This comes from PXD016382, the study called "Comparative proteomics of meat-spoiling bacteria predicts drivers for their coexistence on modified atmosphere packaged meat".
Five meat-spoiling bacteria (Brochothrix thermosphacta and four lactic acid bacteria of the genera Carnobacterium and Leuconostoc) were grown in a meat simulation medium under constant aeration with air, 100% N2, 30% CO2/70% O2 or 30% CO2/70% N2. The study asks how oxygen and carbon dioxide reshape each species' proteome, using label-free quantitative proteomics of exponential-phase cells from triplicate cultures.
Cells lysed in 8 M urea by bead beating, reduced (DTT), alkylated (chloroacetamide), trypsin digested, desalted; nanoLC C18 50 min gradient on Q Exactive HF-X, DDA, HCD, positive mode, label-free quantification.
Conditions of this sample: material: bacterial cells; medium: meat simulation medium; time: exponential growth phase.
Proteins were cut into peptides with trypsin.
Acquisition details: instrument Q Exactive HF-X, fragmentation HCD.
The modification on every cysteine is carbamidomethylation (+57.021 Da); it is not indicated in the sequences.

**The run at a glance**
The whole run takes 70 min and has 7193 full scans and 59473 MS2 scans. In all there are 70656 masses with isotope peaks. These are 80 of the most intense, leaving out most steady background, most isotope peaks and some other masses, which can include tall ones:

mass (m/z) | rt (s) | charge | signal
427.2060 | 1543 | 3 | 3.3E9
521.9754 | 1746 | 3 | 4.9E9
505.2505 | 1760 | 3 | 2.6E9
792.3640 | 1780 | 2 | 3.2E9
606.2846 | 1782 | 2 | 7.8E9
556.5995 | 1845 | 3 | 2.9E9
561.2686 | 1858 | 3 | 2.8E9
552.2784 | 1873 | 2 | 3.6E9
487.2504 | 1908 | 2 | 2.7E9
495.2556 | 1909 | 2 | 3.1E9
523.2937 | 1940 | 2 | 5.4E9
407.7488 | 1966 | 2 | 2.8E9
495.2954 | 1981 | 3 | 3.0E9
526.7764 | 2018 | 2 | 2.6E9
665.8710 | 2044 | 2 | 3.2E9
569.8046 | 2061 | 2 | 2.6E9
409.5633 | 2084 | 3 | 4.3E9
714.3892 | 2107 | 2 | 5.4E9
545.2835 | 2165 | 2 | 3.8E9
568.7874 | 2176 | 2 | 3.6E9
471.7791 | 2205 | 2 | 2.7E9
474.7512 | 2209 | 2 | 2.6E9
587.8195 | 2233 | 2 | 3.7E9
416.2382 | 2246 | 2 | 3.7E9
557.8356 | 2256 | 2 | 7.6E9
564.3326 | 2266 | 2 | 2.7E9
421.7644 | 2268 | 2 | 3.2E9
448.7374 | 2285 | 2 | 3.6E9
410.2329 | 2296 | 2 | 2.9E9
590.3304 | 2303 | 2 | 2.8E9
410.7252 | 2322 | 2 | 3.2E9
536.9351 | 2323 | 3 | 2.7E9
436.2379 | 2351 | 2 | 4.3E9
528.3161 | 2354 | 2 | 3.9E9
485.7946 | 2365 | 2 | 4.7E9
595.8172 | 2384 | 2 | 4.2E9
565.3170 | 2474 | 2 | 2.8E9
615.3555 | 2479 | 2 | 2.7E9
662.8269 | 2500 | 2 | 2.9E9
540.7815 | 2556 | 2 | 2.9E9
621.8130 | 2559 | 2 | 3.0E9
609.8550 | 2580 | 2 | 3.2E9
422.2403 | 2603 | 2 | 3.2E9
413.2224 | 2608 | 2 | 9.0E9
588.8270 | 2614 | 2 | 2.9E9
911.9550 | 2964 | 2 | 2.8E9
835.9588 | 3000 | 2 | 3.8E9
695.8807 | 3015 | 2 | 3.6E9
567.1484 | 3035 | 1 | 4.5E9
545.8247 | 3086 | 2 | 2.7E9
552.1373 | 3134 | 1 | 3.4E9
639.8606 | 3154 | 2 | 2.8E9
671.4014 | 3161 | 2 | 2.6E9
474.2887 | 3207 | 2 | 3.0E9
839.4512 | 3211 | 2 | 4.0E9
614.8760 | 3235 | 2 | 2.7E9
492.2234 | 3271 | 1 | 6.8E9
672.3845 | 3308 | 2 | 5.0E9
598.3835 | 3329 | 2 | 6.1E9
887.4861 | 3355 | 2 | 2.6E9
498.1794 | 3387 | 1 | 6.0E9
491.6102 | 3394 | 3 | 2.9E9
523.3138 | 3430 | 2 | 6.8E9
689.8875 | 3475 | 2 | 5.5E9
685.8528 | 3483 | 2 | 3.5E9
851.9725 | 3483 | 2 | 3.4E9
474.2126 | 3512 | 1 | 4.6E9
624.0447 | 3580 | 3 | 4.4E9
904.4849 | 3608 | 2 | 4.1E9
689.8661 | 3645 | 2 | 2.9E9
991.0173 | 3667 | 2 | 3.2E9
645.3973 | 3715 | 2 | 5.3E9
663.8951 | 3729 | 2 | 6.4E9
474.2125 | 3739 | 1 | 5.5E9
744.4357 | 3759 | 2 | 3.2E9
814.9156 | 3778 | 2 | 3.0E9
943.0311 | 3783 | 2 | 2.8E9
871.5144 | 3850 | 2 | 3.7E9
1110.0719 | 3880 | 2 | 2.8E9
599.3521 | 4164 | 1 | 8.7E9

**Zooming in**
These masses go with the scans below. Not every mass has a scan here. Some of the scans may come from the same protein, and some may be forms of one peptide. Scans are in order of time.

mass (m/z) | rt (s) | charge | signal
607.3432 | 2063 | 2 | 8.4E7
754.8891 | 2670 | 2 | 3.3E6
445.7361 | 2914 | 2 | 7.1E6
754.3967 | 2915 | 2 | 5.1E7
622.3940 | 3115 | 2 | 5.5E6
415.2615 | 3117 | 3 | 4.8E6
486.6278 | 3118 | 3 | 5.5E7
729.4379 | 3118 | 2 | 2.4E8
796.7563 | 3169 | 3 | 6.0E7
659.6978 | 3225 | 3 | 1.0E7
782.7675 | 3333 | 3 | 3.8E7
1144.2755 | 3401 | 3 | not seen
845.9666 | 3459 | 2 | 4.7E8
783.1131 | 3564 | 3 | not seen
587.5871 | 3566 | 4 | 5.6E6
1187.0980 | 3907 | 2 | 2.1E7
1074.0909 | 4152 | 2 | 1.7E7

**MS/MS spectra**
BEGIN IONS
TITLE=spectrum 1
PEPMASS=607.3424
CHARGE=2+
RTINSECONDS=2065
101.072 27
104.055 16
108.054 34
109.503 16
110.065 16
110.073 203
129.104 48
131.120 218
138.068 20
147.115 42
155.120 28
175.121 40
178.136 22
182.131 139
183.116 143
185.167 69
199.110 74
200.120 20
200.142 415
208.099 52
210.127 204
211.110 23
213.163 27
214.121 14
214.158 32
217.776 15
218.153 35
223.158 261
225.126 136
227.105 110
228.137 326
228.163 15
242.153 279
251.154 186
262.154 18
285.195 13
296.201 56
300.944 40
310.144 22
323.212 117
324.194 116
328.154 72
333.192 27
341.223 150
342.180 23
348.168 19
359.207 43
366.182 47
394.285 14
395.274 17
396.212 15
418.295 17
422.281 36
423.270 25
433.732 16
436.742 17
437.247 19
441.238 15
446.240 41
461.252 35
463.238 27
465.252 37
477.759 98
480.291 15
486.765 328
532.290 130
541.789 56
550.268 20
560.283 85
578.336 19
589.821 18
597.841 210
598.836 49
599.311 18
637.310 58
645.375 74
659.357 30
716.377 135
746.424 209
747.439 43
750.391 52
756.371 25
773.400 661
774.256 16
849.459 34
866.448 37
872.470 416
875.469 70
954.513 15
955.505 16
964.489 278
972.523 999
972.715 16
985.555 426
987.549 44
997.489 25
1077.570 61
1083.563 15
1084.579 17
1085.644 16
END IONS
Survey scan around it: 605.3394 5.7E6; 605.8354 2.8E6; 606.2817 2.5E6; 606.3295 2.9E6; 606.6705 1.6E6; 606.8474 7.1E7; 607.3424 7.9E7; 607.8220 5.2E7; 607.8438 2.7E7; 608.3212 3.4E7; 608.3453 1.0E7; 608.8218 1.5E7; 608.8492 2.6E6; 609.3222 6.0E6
Proposed peptide: IQPETIAQASR
Chance of being right: 90%
Labelled peaks:
- imm Q, 101.072
- y1, 175.121
- a2, 214.158
- b2-NH3, 225.126
- b2, 242.153
- y2, 262.154
- PET-H2O internal, 310.144
- PET internal, 328.154
- y3, 333.192
- PETI internal, 441.238
- y4, 461.252
- y9-H2O 2+, 477.759
- y9 2+, 486.765
- y5, 532.290
- y10-H2O 2+, 541.789
- y6, 645.375
- y7, 746.424
- y8, 875.469
- y9-H2O, 954.513
- y9-NH3, 955.505
- y9, 972.523
- y10-NH3, 1083.563
Probably co-isolated: HIDVISSGGMAK, charge 2, m/z 607.82; its peaks: y1 147.115, y2 218.153, b2 251.154, b3 366.182, y5 463.238, b4 465.252, y6 550.268, b5 578.336, y8 750.391, y9 849.459, b9 866.448, y10 964.489, b10 997.489, y11 1077.570

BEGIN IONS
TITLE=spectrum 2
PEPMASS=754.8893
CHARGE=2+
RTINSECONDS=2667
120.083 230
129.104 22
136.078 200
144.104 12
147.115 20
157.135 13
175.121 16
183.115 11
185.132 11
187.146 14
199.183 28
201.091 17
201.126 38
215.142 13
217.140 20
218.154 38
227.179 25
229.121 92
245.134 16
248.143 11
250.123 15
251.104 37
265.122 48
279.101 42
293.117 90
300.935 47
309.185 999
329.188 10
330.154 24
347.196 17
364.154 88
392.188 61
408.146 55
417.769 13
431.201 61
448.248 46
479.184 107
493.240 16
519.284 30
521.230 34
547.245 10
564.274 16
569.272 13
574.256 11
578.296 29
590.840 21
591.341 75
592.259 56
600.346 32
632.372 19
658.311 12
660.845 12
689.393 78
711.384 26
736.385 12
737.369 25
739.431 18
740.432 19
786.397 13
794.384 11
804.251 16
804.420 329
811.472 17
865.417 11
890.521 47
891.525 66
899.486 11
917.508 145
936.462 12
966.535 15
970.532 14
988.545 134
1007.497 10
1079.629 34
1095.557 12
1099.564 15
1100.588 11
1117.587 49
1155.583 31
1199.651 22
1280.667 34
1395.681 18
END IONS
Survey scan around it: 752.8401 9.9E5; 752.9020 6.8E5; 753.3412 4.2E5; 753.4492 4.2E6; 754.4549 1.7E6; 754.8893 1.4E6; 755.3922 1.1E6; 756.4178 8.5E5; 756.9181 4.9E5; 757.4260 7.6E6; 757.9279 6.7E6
Proposed peptide: IDYEAIN[+0.9840]GLATEAK
Chance of being right: 99%
Labelled peaks:
- y1-H2O, 129.104
- imm Y, 136.078
- y1, 147.115
- a2, 201.126
- y2, 218.154
- b2, 229.121
- y3-H2O, 329.188
- y3, 347.196
- YEA internal, 364.154
- b3, 392.188
- DYE internal, 408.146
- y4, 448.248
- DYEA internal, 479.184
- a4, 493.240
- y5, 519.284
- b4, 521.230
- b5-H2O, 574.256
- y6, 632.372
- y7, 689.393
- y8, 804.420
- y9-H2O, 899.486
- y9, 917.508
- y10-H2O, 970.532
- y10, 988.545
- y11, 1117.587
- y12, 1280.667
- y13, 1395.681

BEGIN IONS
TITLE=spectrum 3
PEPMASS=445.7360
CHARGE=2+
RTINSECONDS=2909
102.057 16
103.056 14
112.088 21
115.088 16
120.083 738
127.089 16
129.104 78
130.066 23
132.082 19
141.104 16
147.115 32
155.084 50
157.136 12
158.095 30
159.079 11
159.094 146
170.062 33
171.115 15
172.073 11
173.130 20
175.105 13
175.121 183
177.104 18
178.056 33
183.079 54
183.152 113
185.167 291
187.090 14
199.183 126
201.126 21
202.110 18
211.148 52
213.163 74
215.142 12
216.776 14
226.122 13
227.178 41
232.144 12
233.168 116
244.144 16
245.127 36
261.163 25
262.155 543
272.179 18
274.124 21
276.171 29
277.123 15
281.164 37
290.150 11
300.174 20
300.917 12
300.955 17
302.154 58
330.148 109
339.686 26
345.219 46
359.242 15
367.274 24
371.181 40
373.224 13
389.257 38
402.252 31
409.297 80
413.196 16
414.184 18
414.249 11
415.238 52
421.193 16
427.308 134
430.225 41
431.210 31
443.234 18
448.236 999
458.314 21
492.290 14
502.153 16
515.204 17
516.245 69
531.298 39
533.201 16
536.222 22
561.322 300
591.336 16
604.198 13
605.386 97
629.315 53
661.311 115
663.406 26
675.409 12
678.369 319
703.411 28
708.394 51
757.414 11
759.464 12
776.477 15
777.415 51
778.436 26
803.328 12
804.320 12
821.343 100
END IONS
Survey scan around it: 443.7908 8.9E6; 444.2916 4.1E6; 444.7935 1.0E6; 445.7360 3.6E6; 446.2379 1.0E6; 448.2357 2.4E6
Proposed peptide: [-18.0106]-EAFLWSR
Chance of being right: 70%
Labelled peaks:
- imm E, 102.057
- imm R-NH3, 112.088
- imm F, 120.083
- a2, 155.084
- y1-NH3, 158.095
- imm W, 159.094
- y1, 175.121
- b2, 183.079
- FL-CO internal, 233.168
- y2-H2O, 244.144
- y2-NH3, 245.127
- FL internal, 261.163
- y2, 262.155
- LW-CO internal, 272.179
- WS internal, 274.124
- y4 2+, 281.164
- LW internal, 300.174
- a3, 302.154
- b3, 330.148
- a4, 415.238
- y3-H2O, 430.225
- y3-NH3, 431.210
- b4, 443.234
- y3, 448.236
- y4, 561.322
- b5, 629.315
- y5, 708.394

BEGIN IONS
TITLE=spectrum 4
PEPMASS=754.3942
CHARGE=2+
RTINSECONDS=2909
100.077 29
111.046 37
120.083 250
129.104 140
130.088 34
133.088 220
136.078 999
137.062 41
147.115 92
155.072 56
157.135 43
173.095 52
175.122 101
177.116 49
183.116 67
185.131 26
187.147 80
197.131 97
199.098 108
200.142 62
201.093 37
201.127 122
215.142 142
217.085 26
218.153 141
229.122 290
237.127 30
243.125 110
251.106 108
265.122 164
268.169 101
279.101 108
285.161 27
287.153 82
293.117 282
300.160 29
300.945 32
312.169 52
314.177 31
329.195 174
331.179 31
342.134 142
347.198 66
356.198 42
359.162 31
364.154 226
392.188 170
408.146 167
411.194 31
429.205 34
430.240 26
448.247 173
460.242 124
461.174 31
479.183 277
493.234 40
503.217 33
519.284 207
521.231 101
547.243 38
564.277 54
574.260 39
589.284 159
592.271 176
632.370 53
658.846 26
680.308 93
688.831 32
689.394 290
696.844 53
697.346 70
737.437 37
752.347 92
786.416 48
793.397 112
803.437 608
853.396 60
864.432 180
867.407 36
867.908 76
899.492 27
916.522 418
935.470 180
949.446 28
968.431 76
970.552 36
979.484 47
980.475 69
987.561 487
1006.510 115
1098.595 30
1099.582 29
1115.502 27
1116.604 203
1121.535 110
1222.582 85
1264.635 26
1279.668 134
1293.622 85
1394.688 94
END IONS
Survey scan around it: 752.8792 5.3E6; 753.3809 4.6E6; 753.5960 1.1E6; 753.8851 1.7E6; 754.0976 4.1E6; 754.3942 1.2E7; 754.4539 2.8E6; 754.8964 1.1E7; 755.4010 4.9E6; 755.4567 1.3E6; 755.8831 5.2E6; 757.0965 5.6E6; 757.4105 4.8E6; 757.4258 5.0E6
Compared with scan 2, the neutral mass is about 0.99 Da lighter. The peaks in common include that scan's b4, y1, y2, y3, y4, y5, y6 and y7. Shifted by that mass: that scan's y8 to 803.437, y9 to 916.522, y10 to 987.561, y11 to 1116.604, y12 to 1279.668.
Proposed peptide: IDYEAINGLATEAK
Chance of being right: 99%
Labelled peaks:
- y1-H2O, 129.104
- y1-NH3, 130.088
- imm Y, 136.078
- y1, 147.115
- AI-CO internal, 157.135
- AT internal, 173.095
- AI internal, 185.131
- y2-H2O, 200.142
- a2, 201.127
- y2, 218.153
- b2, 229.122
- DY-CO internal, 251.106
- YE-CO internal, 265.122
- DY internal, 279.101
- ING internal, 285.161
- YE internal, 293.117
- EAI internal, 314.177
- y3, 347.198
- AING internal, 356.198
- YEA internal, 364.154
- b3, 392.188
- DYE internal, 408.146
- y4-H2O, 430.240
- y4, 448.247
- DYEA internal, 479.183
- a4, 493.234
- b4-H2O, 503.217
- y5, 519.284
- b4, 521.231
- a5, 564.277
- b5-H2O, 574.260
- b5, 592.271
- y6, 632.370
- y7, 689.394
- y8-NH3, 786.416
- y8, 803.437
- y9-NH3, 899.492
- y9, 916.522
- y10, 987.561
- y11-H2O, 1098.595
- y11-NH3, 1099.582
- y11, 1116.604
- y12, 1279.668
- y13, 1394.688
Probably co-isolated: LTATDAAAINEFDR, charge 2, m/z 754.39; its peaks: y1 175.122, b2 215.142, y5 680.308, y6 793.397, y7 864.432, y8 935.470, y9 1006.510, y10 1121.535, y11 1222.582, y12 1293.622

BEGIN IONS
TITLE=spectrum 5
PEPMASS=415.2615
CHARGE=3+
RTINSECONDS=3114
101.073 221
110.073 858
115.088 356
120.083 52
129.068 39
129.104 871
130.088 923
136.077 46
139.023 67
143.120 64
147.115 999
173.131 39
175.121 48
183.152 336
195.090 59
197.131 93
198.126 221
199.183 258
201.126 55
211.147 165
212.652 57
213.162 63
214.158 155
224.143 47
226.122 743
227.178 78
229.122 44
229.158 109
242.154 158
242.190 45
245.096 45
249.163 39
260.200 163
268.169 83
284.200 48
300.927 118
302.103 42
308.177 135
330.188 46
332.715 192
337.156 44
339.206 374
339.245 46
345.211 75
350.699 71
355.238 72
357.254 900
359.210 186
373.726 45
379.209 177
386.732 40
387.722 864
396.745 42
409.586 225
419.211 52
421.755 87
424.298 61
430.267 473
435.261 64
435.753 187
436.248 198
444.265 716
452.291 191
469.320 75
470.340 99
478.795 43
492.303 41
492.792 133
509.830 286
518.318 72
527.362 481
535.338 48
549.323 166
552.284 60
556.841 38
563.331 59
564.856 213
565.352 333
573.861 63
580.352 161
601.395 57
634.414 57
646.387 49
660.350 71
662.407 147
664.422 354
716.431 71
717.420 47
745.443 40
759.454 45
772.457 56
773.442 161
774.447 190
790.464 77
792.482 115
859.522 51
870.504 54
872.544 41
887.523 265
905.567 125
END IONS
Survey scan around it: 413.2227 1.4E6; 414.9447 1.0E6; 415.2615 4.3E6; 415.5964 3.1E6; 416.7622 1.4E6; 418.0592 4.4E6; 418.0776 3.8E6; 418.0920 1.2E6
Proposed peptide: PQLIQHGLPLK
Chance of being right: 99%
Labelled peaks:
- imm Q, 101.073
- imm H, 110.073
- y1-H2O, 129.104
- y1-NH3, 130.088
- y1, 147.115
- LP-CO internal, 183.152
- HG internal, 195.090
- a2, 198.126
- LI-CO internal, 199.183
- LP internal, 211.147
- QL-CO internal, 214.158
- b2, 226.122
- LI internal, 227.178
- QL internal, 242.154
- y2-H2O, 242.190
- y2, 260.200
- GLP internal, 268.169
- HGL internal, 308.177
- y6 2+, 332.715
- b3, 339.206
- y3-H2O, 339.245
- b6-NH3 2+, 350.699
- QLI internal, 355.238
- y3, 357.254
- b6 2+, 359.210
- b7-NH3 2+, 379.209
- b7 2+, 387.722
- y7 2+, 396.745
- prec-NH3 3+, 409.586
- a4, 424.298
- b4-NH3, 435.261
- b8-NH3 2+, 435.753
- b8 2+, 444.265
- b4, 452.291
- y4, 470.340
- LIQH internal, 492.303
- b9 2+, 492.792
- y9 2+, 509.830
- y5, 527.362
- b5-NH3, 563.331
- y10-NH3 2+, 565.352
- y10 2+, 573.861
- b5, 580.352
- y6, 664.422
- b6, 717.420
- y7, 792.482
- a8, 859.522
- b8, 887.523
- y8, 905.567

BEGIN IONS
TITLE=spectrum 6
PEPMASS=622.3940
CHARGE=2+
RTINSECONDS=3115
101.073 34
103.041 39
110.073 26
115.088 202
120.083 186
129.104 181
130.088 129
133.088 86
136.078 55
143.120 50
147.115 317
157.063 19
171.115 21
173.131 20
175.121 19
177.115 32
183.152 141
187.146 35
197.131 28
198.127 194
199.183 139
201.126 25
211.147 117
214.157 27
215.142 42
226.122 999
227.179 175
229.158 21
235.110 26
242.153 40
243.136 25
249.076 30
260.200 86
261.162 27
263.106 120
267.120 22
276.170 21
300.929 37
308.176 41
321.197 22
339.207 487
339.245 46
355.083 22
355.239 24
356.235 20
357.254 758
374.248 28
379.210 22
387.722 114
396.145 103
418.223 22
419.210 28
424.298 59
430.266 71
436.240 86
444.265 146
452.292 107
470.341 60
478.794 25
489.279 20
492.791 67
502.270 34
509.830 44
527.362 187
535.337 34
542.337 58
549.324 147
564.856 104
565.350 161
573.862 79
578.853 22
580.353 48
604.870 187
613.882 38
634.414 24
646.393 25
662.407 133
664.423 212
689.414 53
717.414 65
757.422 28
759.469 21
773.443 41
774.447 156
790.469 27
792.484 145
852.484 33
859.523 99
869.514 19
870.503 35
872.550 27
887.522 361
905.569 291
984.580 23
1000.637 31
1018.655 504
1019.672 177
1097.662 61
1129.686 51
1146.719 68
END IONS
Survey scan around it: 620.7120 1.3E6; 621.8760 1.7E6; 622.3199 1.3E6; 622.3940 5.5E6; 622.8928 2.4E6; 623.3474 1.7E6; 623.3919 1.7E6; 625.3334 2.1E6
The same neutral mass as scan 5, in a different charge state and at about the same time. Shared peaks include scan 5's y3, y4, y5, y6, y7, y8, y9 2+ and y10 2+.
Proposed peptide: PQLIQHGLPLK
Chance of being right: 90%
Labelled peaks:
- imm Q, 101.073
- imm H, 110.073
- y1-H2O, 129.104
- y1-NH3, 130.088
- GL-CO internal, 143.120
- y1, 147.115
- GL internal, 171.115
- LP-CO internal, 183.152
- a2, 198.127
- LI-CO internal, 199.183
- LP internal, 211.147
- QL-CO internal, 214.157
- b2, 226.122
- LI internal, 227.179
- QL internal, 242.153
- y2, 260.200
- HGL internal, 308.176
- b3-H2O, 321.197
- b3, 339.207
- y3-H2O, 339.245
- QLI internal, 355.239
- y3, 357.254
- b7-NH3 2+, 379.210
- b7 2+, 387.722
- a4, 424.298
- b8 2+, 444.265
- b4, 452.292
- y4, 470.341
- b9 2+, 492.791
- y9 2+, 509.830
- y5, 527.362
- y10-NH3 2+, 565.350
- y10 2+, 573.862
- b5, 580.353
- y6, 664.423
- a6, 689.414
- b6, 717.414
- y7, 792.484
- a8, 859.523
- b8-H2O, 869.514
- b8-NH3, 870.503
- b8, 887.522
- y8, 905.569
- b9, 984.580
- y9, 1018.655
- b10, 1097.662
- y10-NH3, 1129.686
- y10, 1146.719

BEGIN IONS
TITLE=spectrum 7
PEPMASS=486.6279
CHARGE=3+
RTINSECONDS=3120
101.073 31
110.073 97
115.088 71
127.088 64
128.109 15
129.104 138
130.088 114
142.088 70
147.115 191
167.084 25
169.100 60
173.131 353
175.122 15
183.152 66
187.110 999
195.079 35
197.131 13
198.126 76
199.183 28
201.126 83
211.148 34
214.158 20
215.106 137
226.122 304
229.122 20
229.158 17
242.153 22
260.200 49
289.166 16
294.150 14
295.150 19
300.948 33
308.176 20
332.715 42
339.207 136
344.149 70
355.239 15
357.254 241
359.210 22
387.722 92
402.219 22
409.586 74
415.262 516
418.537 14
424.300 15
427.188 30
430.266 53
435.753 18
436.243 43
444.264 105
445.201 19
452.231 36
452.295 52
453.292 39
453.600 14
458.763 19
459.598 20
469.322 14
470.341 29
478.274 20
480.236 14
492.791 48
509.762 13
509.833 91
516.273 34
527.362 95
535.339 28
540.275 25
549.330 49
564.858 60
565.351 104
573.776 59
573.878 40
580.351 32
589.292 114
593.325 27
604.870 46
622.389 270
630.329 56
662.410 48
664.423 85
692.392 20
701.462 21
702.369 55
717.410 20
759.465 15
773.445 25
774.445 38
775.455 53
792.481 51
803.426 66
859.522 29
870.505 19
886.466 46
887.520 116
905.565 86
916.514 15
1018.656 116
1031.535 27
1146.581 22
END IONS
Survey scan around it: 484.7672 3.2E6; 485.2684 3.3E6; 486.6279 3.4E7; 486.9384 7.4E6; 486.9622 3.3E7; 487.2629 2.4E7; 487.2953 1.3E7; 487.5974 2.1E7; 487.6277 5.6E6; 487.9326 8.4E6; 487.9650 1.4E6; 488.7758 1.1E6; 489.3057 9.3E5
Relative to scan 6, the neutral mass is about 214.09 Da heavier. Shared peaks include scan 6's y3, y4, y5, y6, y7, y8, y9 and y9 2+.
Proposed peptide: DVPQLIQHGLPLK
Chance of being right: 99%
Labelled peaks:
- imm Q, 101.073
- imm H, 110.073
- y1-H2O, 129.104
- y1-NH3, 130.088
- y1, 147.115
- a2, 187.110
- b2, 215.106
- y2, 260.200
- b3-H2O, 294.150
- HGL internal, 308.176
- y6 2+, 332.715
- PQL internal, 339.207
- QLI internal, 355.239
- y3, 357.254
- y11 3+, 415.262
- PQLI internal, 452.295
- y8 2+, 453.292
- y4, 470.341
- y9 2+, 509.833
- y5, 527.362
- y10-NH3 2+, 565.351
- PQLIQ internal, 580.351
- y11 2+, 622.389
- y6, 664.423
- PQLIQH internal, 717.410
- y7-NH3, 775.455
- y7, 792.481
- y8, 905.565
- y9, 1018.656
Probably co-isolated: SIIDDLTIHYNR, charge 3, m/z 487.26; its peaks: y1 175.122, b2 201.126, y2 289.166, y3 452.231, y4 589.292, y6 803.426, y7 916.514, y8 1031.535

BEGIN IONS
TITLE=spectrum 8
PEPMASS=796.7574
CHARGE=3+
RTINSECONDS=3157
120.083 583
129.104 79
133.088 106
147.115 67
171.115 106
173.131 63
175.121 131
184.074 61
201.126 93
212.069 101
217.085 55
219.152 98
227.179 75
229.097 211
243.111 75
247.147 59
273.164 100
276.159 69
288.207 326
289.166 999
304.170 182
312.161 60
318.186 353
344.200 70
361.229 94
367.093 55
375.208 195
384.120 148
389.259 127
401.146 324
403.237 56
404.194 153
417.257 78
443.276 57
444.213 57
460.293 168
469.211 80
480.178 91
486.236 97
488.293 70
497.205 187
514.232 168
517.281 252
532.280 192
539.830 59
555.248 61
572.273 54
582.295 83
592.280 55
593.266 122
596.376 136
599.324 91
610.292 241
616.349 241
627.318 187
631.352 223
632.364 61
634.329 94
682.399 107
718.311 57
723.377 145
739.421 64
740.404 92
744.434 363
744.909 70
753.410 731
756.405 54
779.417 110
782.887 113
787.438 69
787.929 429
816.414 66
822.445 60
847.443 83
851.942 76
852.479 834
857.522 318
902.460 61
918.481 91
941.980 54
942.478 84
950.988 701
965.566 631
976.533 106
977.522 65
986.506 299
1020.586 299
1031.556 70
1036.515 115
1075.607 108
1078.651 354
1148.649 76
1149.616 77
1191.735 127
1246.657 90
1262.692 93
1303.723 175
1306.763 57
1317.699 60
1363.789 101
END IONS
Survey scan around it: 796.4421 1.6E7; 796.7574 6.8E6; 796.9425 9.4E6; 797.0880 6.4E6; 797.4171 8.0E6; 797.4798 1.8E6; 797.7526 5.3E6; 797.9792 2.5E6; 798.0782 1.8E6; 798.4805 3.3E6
Proposed peptide: LGFVAPTAGQEASQLASHYAIEK
Chance of being right: 99%
Labelled peaks:
- imm F, 120.083
- y1-H2O, 129.104
- y1, 147.115
- b2, 171.115
- y2, 276.159
- b3, 318.186
- a4, 389.259
- b4, 417.257
- b5, 488.293
- b8-H2O, 739.421
- y15 2+, 816.414
- y7, 847.443
- y16 2+, 851.942
- y17 2+, 902.460
- y8, 918.481
- y18-H2O 2+, 941.980
- y18-NH3 2+, 942.478
- y18 2+, 950.988
- y19 2+, 986.506
- y11, 1246.657
- y12, 1317.699

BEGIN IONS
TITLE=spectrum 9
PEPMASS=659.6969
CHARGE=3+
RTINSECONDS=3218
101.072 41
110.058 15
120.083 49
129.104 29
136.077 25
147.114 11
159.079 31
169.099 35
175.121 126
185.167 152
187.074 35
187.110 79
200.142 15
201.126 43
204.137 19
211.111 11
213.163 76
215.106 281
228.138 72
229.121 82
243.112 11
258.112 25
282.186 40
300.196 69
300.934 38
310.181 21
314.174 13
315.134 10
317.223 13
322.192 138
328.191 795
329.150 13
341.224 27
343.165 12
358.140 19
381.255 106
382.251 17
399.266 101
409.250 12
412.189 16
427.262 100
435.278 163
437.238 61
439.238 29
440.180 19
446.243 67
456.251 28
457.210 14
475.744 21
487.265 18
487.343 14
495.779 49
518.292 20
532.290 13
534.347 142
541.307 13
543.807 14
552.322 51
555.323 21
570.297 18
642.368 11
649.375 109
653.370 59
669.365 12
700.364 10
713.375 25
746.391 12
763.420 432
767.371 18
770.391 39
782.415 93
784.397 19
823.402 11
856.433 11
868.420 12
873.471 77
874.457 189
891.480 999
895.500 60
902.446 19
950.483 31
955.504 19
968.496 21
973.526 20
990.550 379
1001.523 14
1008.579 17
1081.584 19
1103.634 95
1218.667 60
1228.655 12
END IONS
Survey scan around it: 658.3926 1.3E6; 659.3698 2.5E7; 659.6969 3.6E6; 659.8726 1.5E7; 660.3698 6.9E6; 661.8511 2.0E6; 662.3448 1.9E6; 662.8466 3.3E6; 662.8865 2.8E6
Proposed peptide: ERAIAGDGPTLIETLTYR as its M+1 isotope
Chance of being right: 99%
Labelled peaks:
- imm Y, 136.077
- y1, 175.121
- y3, 439.238
- b10-H2O 2+, 475.744
- b11-H2O 2+, 532.290
- y4, 552.322
- y9 2+, 555.323
- y5, 653.370
- b7, 713.375
- b8, 770.391
- y6, 782.415
- y7, 895.500
- b10-H2O, 950.483
- b10, 968.496
- y8, 1008.579
- b11, 1081.584

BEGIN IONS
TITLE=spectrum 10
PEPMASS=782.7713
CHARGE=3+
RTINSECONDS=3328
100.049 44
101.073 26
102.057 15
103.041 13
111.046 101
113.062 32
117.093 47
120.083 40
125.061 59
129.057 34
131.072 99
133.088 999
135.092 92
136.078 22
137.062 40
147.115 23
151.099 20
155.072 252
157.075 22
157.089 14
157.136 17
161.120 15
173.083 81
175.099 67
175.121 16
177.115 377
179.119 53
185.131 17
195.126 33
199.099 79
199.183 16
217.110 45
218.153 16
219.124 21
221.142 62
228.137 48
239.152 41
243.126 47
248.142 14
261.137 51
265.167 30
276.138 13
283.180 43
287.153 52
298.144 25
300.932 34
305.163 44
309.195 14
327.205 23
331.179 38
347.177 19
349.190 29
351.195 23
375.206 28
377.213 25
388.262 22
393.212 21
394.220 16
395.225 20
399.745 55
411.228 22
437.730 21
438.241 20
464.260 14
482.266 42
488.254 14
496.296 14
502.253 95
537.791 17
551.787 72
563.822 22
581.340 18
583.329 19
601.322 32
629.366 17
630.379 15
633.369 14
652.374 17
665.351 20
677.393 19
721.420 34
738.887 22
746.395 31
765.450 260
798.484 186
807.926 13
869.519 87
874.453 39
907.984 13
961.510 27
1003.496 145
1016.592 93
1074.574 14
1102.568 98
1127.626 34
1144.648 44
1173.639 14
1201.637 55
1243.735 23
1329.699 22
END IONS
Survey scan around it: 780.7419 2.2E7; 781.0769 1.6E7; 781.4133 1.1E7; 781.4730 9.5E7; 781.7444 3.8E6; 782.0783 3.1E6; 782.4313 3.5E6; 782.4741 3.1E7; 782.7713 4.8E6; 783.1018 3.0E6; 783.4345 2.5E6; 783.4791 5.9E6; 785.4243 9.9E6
Proposed peptide: RPEISYQEVVQFAPAEIAVAK as its M+1 isotope
Chance of being right: 99%
Labelled peaks:
- imm Q, 101.073
- imm E, 102.057
- imm F, 120.083
- imm Y, 136.078
- y1, 147.115
- y2, 218.153
- PAE internal, 298.144
- VVQ internal, 327.205
- QFA internal, 347.177
- VQF internal, 375.206
- y4, 388.262
- y8 2+, 399.745
- PAEI internal, 411.228
- b7 2+, 437.730
- PAEIA internal, 482.266
- b4, 496.296
- b8 2+, 502.253
- b9 2+, 551.787
- y11-H2O 2+, 563.822
- PAEIAV internal, 581.340
- b5, 583.329
- b10 2+, 601.322
- b11 2+, 665.351
- b12 2+, 738.887
- b6, 746.395
- y8, 798.484
- y9, 869.519
- b7, 874.453
- b8, 1003.496
- y10, 1016.592
- a9, 1074.574
- b9, 1102.568
- y11-NH3, 1127.626
- y11, 1144.648
- a10, 1173.639
- b10, 1201.637
- b11, 1329.699

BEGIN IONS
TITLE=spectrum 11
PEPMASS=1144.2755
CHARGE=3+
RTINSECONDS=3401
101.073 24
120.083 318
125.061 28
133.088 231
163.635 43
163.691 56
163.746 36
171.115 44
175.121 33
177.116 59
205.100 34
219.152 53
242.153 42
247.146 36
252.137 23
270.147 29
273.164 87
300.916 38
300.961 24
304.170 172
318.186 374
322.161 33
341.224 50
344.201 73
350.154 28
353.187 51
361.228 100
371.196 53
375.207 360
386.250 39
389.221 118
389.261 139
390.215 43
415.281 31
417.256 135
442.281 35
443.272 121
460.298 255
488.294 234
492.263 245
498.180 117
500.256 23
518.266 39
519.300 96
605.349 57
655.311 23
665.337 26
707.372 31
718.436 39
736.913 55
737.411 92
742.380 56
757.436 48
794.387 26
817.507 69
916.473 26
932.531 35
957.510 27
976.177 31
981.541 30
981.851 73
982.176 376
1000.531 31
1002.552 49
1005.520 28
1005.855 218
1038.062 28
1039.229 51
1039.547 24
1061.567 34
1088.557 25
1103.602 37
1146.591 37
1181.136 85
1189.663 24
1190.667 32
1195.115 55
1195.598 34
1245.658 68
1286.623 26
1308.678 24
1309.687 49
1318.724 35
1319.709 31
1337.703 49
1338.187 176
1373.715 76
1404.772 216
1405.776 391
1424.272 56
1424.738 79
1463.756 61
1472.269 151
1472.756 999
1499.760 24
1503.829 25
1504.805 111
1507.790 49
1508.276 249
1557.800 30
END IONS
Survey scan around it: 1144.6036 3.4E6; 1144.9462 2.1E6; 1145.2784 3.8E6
Relative to scan 8, this peptide measures about 1042.55 Da heavier. Shared peaks include scan 8's b2, b3, b4 and b5. Shifted by that mass, divided by the ion's charge: that scan's y2 to 1318.724 (y11 here), y15 2+ to 1337.703 (y24 2+ here), y18 2+ to 1472.269 (y27 2+ here), y19 2+ to 1507.790 (y28 2+ here).
Proposed peptide: LGFVAPTAGQEASQLASHYAIEKEDVLLPGYR
Chance of being right: 90%
Labelled peaks:
- imm Q, 101.073
- imm F, 120.083
- b2, 171.115
- y1, 175.121
- APT-H2O internal, 252.137
- APT internal, 270.147
- GFV internal, 304.170
- b3, 318.186
- GFVA internal, 375.207
- a4, 389.261
- b4, 417.256
- a5, 460.298
- b5, 488.294
- y4, 492.263
- y5, 605.349
- y6, 718.436
- b8, 757.436
- y7, 817.507
- y8, 932.531
- y11, 1318.724
- y24 2+, 1337.703
- y27-NH3 2+, 1463.756
- y27 2+, 1472.269
- y28 2+, 1507.790

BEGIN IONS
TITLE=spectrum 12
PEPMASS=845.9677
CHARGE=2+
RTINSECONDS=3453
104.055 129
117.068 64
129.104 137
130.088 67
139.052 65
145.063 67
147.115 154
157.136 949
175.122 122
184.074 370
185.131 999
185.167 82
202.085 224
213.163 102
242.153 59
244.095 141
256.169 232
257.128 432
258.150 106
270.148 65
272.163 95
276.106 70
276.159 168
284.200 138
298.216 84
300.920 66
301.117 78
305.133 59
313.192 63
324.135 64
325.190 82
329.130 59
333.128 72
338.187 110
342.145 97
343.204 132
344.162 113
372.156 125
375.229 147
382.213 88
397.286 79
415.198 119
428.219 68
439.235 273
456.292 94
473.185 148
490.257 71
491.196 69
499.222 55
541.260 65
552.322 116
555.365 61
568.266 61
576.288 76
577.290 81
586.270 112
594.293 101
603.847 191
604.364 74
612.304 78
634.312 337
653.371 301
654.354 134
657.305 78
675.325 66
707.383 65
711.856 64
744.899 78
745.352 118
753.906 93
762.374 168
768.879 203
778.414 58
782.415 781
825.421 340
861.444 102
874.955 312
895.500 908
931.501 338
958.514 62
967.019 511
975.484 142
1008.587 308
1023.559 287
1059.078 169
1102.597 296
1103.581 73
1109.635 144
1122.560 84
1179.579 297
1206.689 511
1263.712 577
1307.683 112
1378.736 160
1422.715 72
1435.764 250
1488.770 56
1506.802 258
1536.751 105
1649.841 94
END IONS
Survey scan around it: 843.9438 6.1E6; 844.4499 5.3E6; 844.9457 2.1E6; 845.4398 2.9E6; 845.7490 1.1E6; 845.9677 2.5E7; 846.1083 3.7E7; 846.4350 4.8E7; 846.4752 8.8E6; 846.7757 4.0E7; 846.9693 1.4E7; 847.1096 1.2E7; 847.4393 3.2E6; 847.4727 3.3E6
Proposed peptide: AIAGDGPTLIETLTYR
Chance of being right: 99%
Labelled peaks:
- a2, 157.136
- y1, 175.122
- b2, 185.131
- IAG internal, 242.153
- AGD internal, 244.095
- b3, 256.169
- AGDG internal, 301.117
- b4, 313.192
- y2, 338.187
- b5, 428.219
- y3, 439.235
- y4, 552.322
- y10 2+, 603.847
- y5, 653.371
- y14-H2O 2+, 744.899
- y14 2+, 753.906
- b9-H2O, 778.414
- y6, 782.415
- y7, 895.500
- y8, 1008.587
- y9, 1109.635
- y10, 1206.689
- y11, 1263.712
- y12, 1378.736
- y13, 1435.764
- y14, 1506.802
Probably co-isolated: GSGMSALALVLNDKGFNVQGSDVEK, charge 3, m/z 846.11; its peaks: b2 145.063, y1 147.115, b3 202.085, y2 276.159, b4 333.128, y3 375.229, y4 490.257, b6 491.196, y5 577.290, y6 634.312, b8 675.325, y7 762.374, y8 861.444, y9 975.484, y10 1122.560, y11 1179.579, y12 1307.683, y13 1422.715, y14 1536.751, y15 1649.841

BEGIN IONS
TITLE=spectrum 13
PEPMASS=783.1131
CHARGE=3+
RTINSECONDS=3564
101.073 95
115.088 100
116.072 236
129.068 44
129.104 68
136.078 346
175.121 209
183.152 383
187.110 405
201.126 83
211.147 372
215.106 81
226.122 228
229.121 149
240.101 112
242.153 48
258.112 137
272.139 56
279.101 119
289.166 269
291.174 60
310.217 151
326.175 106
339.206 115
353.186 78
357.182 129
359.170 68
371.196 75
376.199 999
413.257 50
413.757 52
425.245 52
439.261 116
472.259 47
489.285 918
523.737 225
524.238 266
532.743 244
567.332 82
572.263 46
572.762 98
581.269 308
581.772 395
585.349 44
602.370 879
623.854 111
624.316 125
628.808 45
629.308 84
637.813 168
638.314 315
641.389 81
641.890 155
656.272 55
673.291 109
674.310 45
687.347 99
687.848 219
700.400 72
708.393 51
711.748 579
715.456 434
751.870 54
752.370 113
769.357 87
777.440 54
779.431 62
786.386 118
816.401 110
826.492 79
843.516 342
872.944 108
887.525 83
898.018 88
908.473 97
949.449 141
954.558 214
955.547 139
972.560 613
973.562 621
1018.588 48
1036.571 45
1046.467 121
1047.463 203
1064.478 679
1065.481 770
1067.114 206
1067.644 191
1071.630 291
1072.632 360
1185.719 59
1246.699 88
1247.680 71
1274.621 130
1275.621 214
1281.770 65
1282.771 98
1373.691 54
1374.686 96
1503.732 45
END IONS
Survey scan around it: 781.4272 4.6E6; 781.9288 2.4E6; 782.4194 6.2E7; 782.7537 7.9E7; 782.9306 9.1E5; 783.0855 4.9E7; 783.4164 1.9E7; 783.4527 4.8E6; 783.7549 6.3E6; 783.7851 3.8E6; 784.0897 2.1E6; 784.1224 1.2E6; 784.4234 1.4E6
Against scan 7, this peptide measures about 889.46 Da heavier. Recurring here: scan 7's b2. Moved by the same mass, divided by the ion's charge: scan 7's y1 to 1036.571 (y8 here), y3 to 1246.699 (y10 here), y6 2+ to 777.440 (y13 2+ here), y8 2+ to 898.018 (y15 2+ here), y9 2+ to 954.558 (y16 2+ here).
Proposed peptide: DVPQLIQHGLPLKEAFLWSR
Chance of being right: 90%
Labelled peaks:
- imm Q, 101.073
- y1, 175.121
- a2, 187.110
- b2, 215.106
- y10 2+, 623.854
- y12-NH3 2+, 700.400
- y5, 708.393
- y18 3+, 711.748
- y13 2+, 777.440
- y6, 779.431
- y15 2+, 898.018
- y7, 908.473
- y16 2+, 954.558
- y17 2+, 1018.588
- y8, 1036.571
- y18 2+, 1067.114
- y10, 1246.699
Probably co-isolated: QSERGDIYDPLVEQLLLSNR, charge 3, m/z 782.42; its peaks: y2 289.166, y3 376.199, y4 489.285, y5 602.370, y6 715.456, b7 786.386, y7 843.516, b8 949.449, y8 972.560, b9 1064.478, y9 1071.630, b11 1274.621, y11 1281.770, b12 1373.691

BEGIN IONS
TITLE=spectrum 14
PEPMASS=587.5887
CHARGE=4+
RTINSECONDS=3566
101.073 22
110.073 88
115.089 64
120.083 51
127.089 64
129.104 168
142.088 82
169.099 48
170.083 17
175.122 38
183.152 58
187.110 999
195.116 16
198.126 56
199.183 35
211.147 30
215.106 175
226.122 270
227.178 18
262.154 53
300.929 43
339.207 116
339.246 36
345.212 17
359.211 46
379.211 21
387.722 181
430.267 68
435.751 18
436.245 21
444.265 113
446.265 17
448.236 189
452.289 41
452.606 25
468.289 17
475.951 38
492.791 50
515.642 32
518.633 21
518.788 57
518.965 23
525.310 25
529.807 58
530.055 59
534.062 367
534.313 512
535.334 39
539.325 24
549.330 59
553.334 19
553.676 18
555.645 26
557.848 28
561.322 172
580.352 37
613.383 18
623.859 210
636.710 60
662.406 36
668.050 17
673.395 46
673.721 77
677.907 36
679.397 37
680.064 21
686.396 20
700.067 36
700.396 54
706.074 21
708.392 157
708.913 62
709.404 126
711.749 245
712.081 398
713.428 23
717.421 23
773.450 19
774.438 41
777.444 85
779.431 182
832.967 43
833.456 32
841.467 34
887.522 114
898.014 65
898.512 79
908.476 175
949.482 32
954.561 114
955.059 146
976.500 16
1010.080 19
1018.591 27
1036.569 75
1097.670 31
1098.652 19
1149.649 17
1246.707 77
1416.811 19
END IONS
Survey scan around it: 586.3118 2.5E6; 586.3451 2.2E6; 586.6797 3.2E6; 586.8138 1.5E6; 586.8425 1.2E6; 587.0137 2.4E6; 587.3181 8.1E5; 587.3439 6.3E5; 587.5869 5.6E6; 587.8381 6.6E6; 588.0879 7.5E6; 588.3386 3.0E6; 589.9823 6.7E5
Same neutral mass as scan 13, in a different charge state and at about the same time. Shared peaks include that scan's y8, y10, y10 2+, y13 2+, y15 2+, y16 2+, y17 2+ and y18 3+.
Proposed peptide: DVPQLIQHGLPLKEAFLWSR
Chance of being right: 99%
Labelled peaks:
- imm Q, 101.073
- imm H, 110.073
- imm F, 120.083
- y1, 175.122
- LP-CO internal, 183.152
- a2, 187.110
- PQ-CO internal, 198.126
- LI-CO internal, 199.183
- LP internal, 211.147
- b2, 215.106
- PQ internal, 226.122
- LI internal, 227.178
- y2, 262.154
- PQL internal, 339.207
- PLK internal, 339.246
- IQH internal, 379.211
- y3, 448.236
- PQLI internal, 452.289
- PLKE internal, 468.289
- y13 3+, 518.633
- y8 2+, 518.788
- y13 3+ isotope, 518.965
- y18 4+, 534.062
- y18 4+ isotope, 534.313
- PLKEA internal, 539.325
- y4, 561.322
- PQLIQ internal, 580.352
- y10 2+, 623.859
- y16 3+, 636.710
- y17 3+, 679.397
- PLKEAF internal, 686.396
- y12-NH3 2+, 700.396
- y5, 708.392
- y12 2+, 708.913
- y18 3+, 711.749
- y18 3+ isotope, 712.081
- y13 2+, 777.444
- y6, 779.431
- y14-NH3 2+, 832.967
- y14 2+, 841.467
- y15 2+, 898.014
- y15 2+ isotope, 898.512
- y7, 908.476
- y16 2+, 954.561
- y16 2+ isotope, 955.059
- y17-NH3 2+, 1010.080
- y17 2+, 1018.591
- y8, 1036.569
- y9, 1149.649
- y10, 1246.707
- y12, 1416.811

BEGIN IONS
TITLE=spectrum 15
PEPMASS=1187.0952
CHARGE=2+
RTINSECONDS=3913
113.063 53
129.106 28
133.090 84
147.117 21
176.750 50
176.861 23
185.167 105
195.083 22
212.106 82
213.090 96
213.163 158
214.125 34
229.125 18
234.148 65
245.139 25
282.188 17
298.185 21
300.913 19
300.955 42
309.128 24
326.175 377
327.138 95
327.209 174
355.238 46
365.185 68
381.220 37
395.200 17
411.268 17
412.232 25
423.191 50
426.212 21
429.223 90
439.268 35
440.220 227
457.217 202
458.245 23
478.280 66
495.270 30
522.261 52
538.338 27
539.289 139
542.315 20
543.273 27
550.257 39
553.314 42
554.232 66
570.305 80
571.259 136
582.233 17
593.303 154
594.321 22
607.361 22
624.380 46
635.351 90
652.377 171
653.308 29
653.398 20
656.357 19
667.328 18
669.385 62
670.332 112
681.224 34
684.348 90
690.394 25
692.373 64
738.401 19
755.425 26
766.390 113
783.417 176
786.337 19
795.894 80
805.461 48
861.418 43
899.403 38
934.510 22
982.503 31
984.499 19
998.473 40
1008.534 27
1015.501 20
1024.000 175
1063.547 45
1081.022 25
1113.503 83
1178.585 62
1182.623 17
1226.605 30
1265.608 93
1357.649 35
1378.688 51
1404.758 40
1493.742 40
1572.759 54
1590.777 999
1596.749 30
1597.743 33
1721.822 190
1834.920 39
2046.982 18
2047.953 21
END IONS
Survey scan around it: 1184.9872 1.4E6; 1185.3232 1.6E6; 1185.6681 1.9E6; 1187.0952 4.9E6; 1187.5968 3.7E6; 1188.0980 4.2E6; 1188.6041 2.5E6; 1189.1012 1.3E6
Proposed peptide: IVNPDLMPDLSDEELVDLMSK
Chance of being right: 99%
Labelled peaks:
- y1, 147.117
- a2, 185.167
- NP internal, 212.106
- PD internal, 213.090
- b2, 213.163
- y2, 234.148
- PDL internal, 326.175
- b3, 327.209
- y3, 365.185
- NPDL internal, 440.220
- PDLM internal, 457.217
- y4, 478.280
- b5-NH3, 522.261
- b5, 539.289
- y5, 593.303
- a6, 624.380
- b6-NH3, 635.351
- b6, 652.377
- y6, 692.373
- a7, 755.425
- b7-NH3, 766.390
- b7, 783.417
- y14 2+, 795.894
- y7, 805.461
- y15 2+, 861.418
- y8, 934.510
- y18 2+, 1024.000
- y9, 1063.547
- y19 2+, 1081.022
- prec-NH3 2+, 1178.585
- y11, 1265.608
- y12, 1378.688
- y14-H2O, 1572.759
- y14, 1590.777
- y15, 1721.822
- y16, 1834.920
- y18, 2046.982

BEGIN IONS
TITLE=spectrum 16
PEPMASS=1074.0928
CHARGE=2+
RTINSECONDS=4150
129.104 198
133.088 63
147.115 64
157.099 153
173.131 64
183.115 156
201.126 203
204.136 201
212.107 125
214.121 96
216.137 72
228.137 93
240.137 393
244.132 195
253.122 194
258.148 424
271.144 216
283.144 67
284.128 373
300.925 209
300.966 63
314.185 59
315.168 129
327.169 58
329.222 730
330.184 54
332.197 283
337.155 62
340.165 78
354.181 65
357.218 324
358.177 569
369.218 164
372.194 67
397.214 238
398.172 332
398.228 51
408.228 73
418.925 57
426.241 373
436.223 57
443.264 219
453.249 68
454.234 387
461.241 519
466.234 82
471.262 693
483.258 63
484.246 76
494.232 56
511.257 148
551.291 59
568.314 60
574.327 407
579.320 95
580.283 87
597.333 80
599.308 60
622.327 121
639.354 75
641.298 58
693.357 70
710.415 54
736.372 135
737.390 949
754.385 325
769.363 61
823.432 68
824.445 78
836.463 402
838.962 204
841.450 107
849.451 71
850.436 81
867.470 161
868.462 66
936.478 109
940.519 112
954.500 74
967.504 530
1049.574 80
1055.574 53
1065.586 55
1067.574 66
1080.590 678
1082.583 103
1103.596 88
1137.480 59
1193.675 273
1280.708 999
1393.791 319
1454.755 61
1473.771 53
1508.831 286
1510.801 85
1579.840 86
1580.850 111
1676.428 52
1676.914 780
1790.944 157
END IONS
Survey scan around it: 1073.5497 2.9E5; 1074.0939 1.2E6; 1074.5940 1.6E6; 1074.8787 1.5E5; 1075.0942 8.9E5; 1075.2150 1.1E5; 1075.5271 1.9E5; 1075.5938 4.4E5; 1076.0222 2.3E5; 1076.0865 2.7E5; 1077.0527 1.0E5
Proposed peptide: ISGVNPADISILMVYIEQGK
Chance of being right: 99%
Labelled peaks:
- y1-H2O, 129.104
- y1, 147.115
- GV internal, 157.099
- a2, 173.131
- b2-H2O, 183.115
- b2, 201.126
- y2, 204.136
- NP internal, 212.107
- VN internal, 214.121
- b3-H2O, 240.137
- SGV internal, 244.132
- b3, 258.148
- GVN internal, 271.144
- NPA internal, 283.144
- PAD internal, 284.128
- y3-H2O, 314.185
- y3-NH3, 315.168
- a4, 329.222
- y3, 332.197
- b4, 357.218
- SGVN internal, 358.177
- PADI internal, 397.214
- NPAD internal, 398.172
- a5, 443.264
- b5-H2O, 453.249
- b5-NH3, 454.234
- y4, 461.241
- b5, 471.262
- PADIS internal, 484.246
- b6-NH3, 551.291
- b6, 568.314
- y5, 574.327
- PADISI internal, 597.333
- b7-NH3, 622.327
- b7, 639.354
- b8-H2O, 736.372
- y6, 737.390
- b8, 754.385
- y7, 836.463
- y15 2+, 838.962
- b9-H2O, 849.451
- b9-NH3, 850.436
- b9, 867.470
- b10, 954.500
- y8, 967.504
- b11-H2O, 1049.574
- y9, 1080.590
- y10, 1193.675
- y11, 1280.708
- y12, 1393.791
- y13, 1508.831
- y15, 1676.914
- y16, 1790.944

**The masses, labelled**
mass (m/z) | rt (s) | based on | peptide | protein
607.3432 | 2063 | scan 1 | IQPETIAQASR | mnmG
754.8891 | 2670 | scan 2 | IDYEAIN[+0.9840]GLATEAK | mnmG
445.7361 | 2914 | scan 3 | [-18.0106]-EAFLWSR (uncertain) | pdhA, if the peptide is right
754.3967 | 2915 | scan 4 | IDYEAINGLATEAK | mnmG
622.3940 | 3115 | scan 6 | PQLIQHGLPLK | pdhA
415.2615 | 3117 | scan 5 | PQLIQHGLPLK | pdhA
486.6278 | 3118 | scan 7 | DVPQLIQHGLPLK | pdhA
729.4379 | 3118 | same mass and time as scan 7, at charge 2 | DVPQLIQHGLPLK | pdhA
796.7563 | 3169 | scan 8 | LGFVAPTAGQEASQLASHYAIEK | pdhA
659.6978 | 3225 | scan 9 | ERAIAGDGPTLIETLTYR as its M+1 isotope | pdhA
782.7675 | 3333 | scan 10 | RPEISYQEVVQFAPAEIAVAK as its M+1 isotope | mnmG
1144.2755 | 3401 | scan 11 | LGFVAPTAGQEASQLASHYAIEKEDVLLPGYR | pdhA
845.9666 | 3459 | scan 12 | AIAGDGPTLIETLTYR | pdhA
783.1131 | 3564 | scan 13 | DVPQLIQHGLPLKEAFLWSR | pdhA
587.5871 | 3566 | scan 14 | DVPQLIQHGLPLKEAFLWSR | pdhA
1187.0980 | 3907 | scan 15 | IVNPDLMPDLSDEELVDLMSK | pdhA
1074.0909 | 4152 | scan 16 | ISGVNPADISILMVYIEQGK | mnmG

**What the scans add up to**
- Scans 1, 2, 4, 10 and 16: 4 peptides of tRNA uridine 5-carboxymethylaminomethyl modification enzyme MnmG (mnmG, A0AAW8RDJ3). These scans cover residues 518-538, 576-589 and 595-625 of its 631 residues.
- Scans 5, 6, 7, 8, 9, 11, 12, 13, 14 and 15: 8 peptides of Pyruvate dehydrogenase E1 component subunit alpha (pdhA, A0A2R8A0V9). These scans cover residues 34-54, 74-125 and 252-269 of its 370 residues. Scan 3 may belong here too.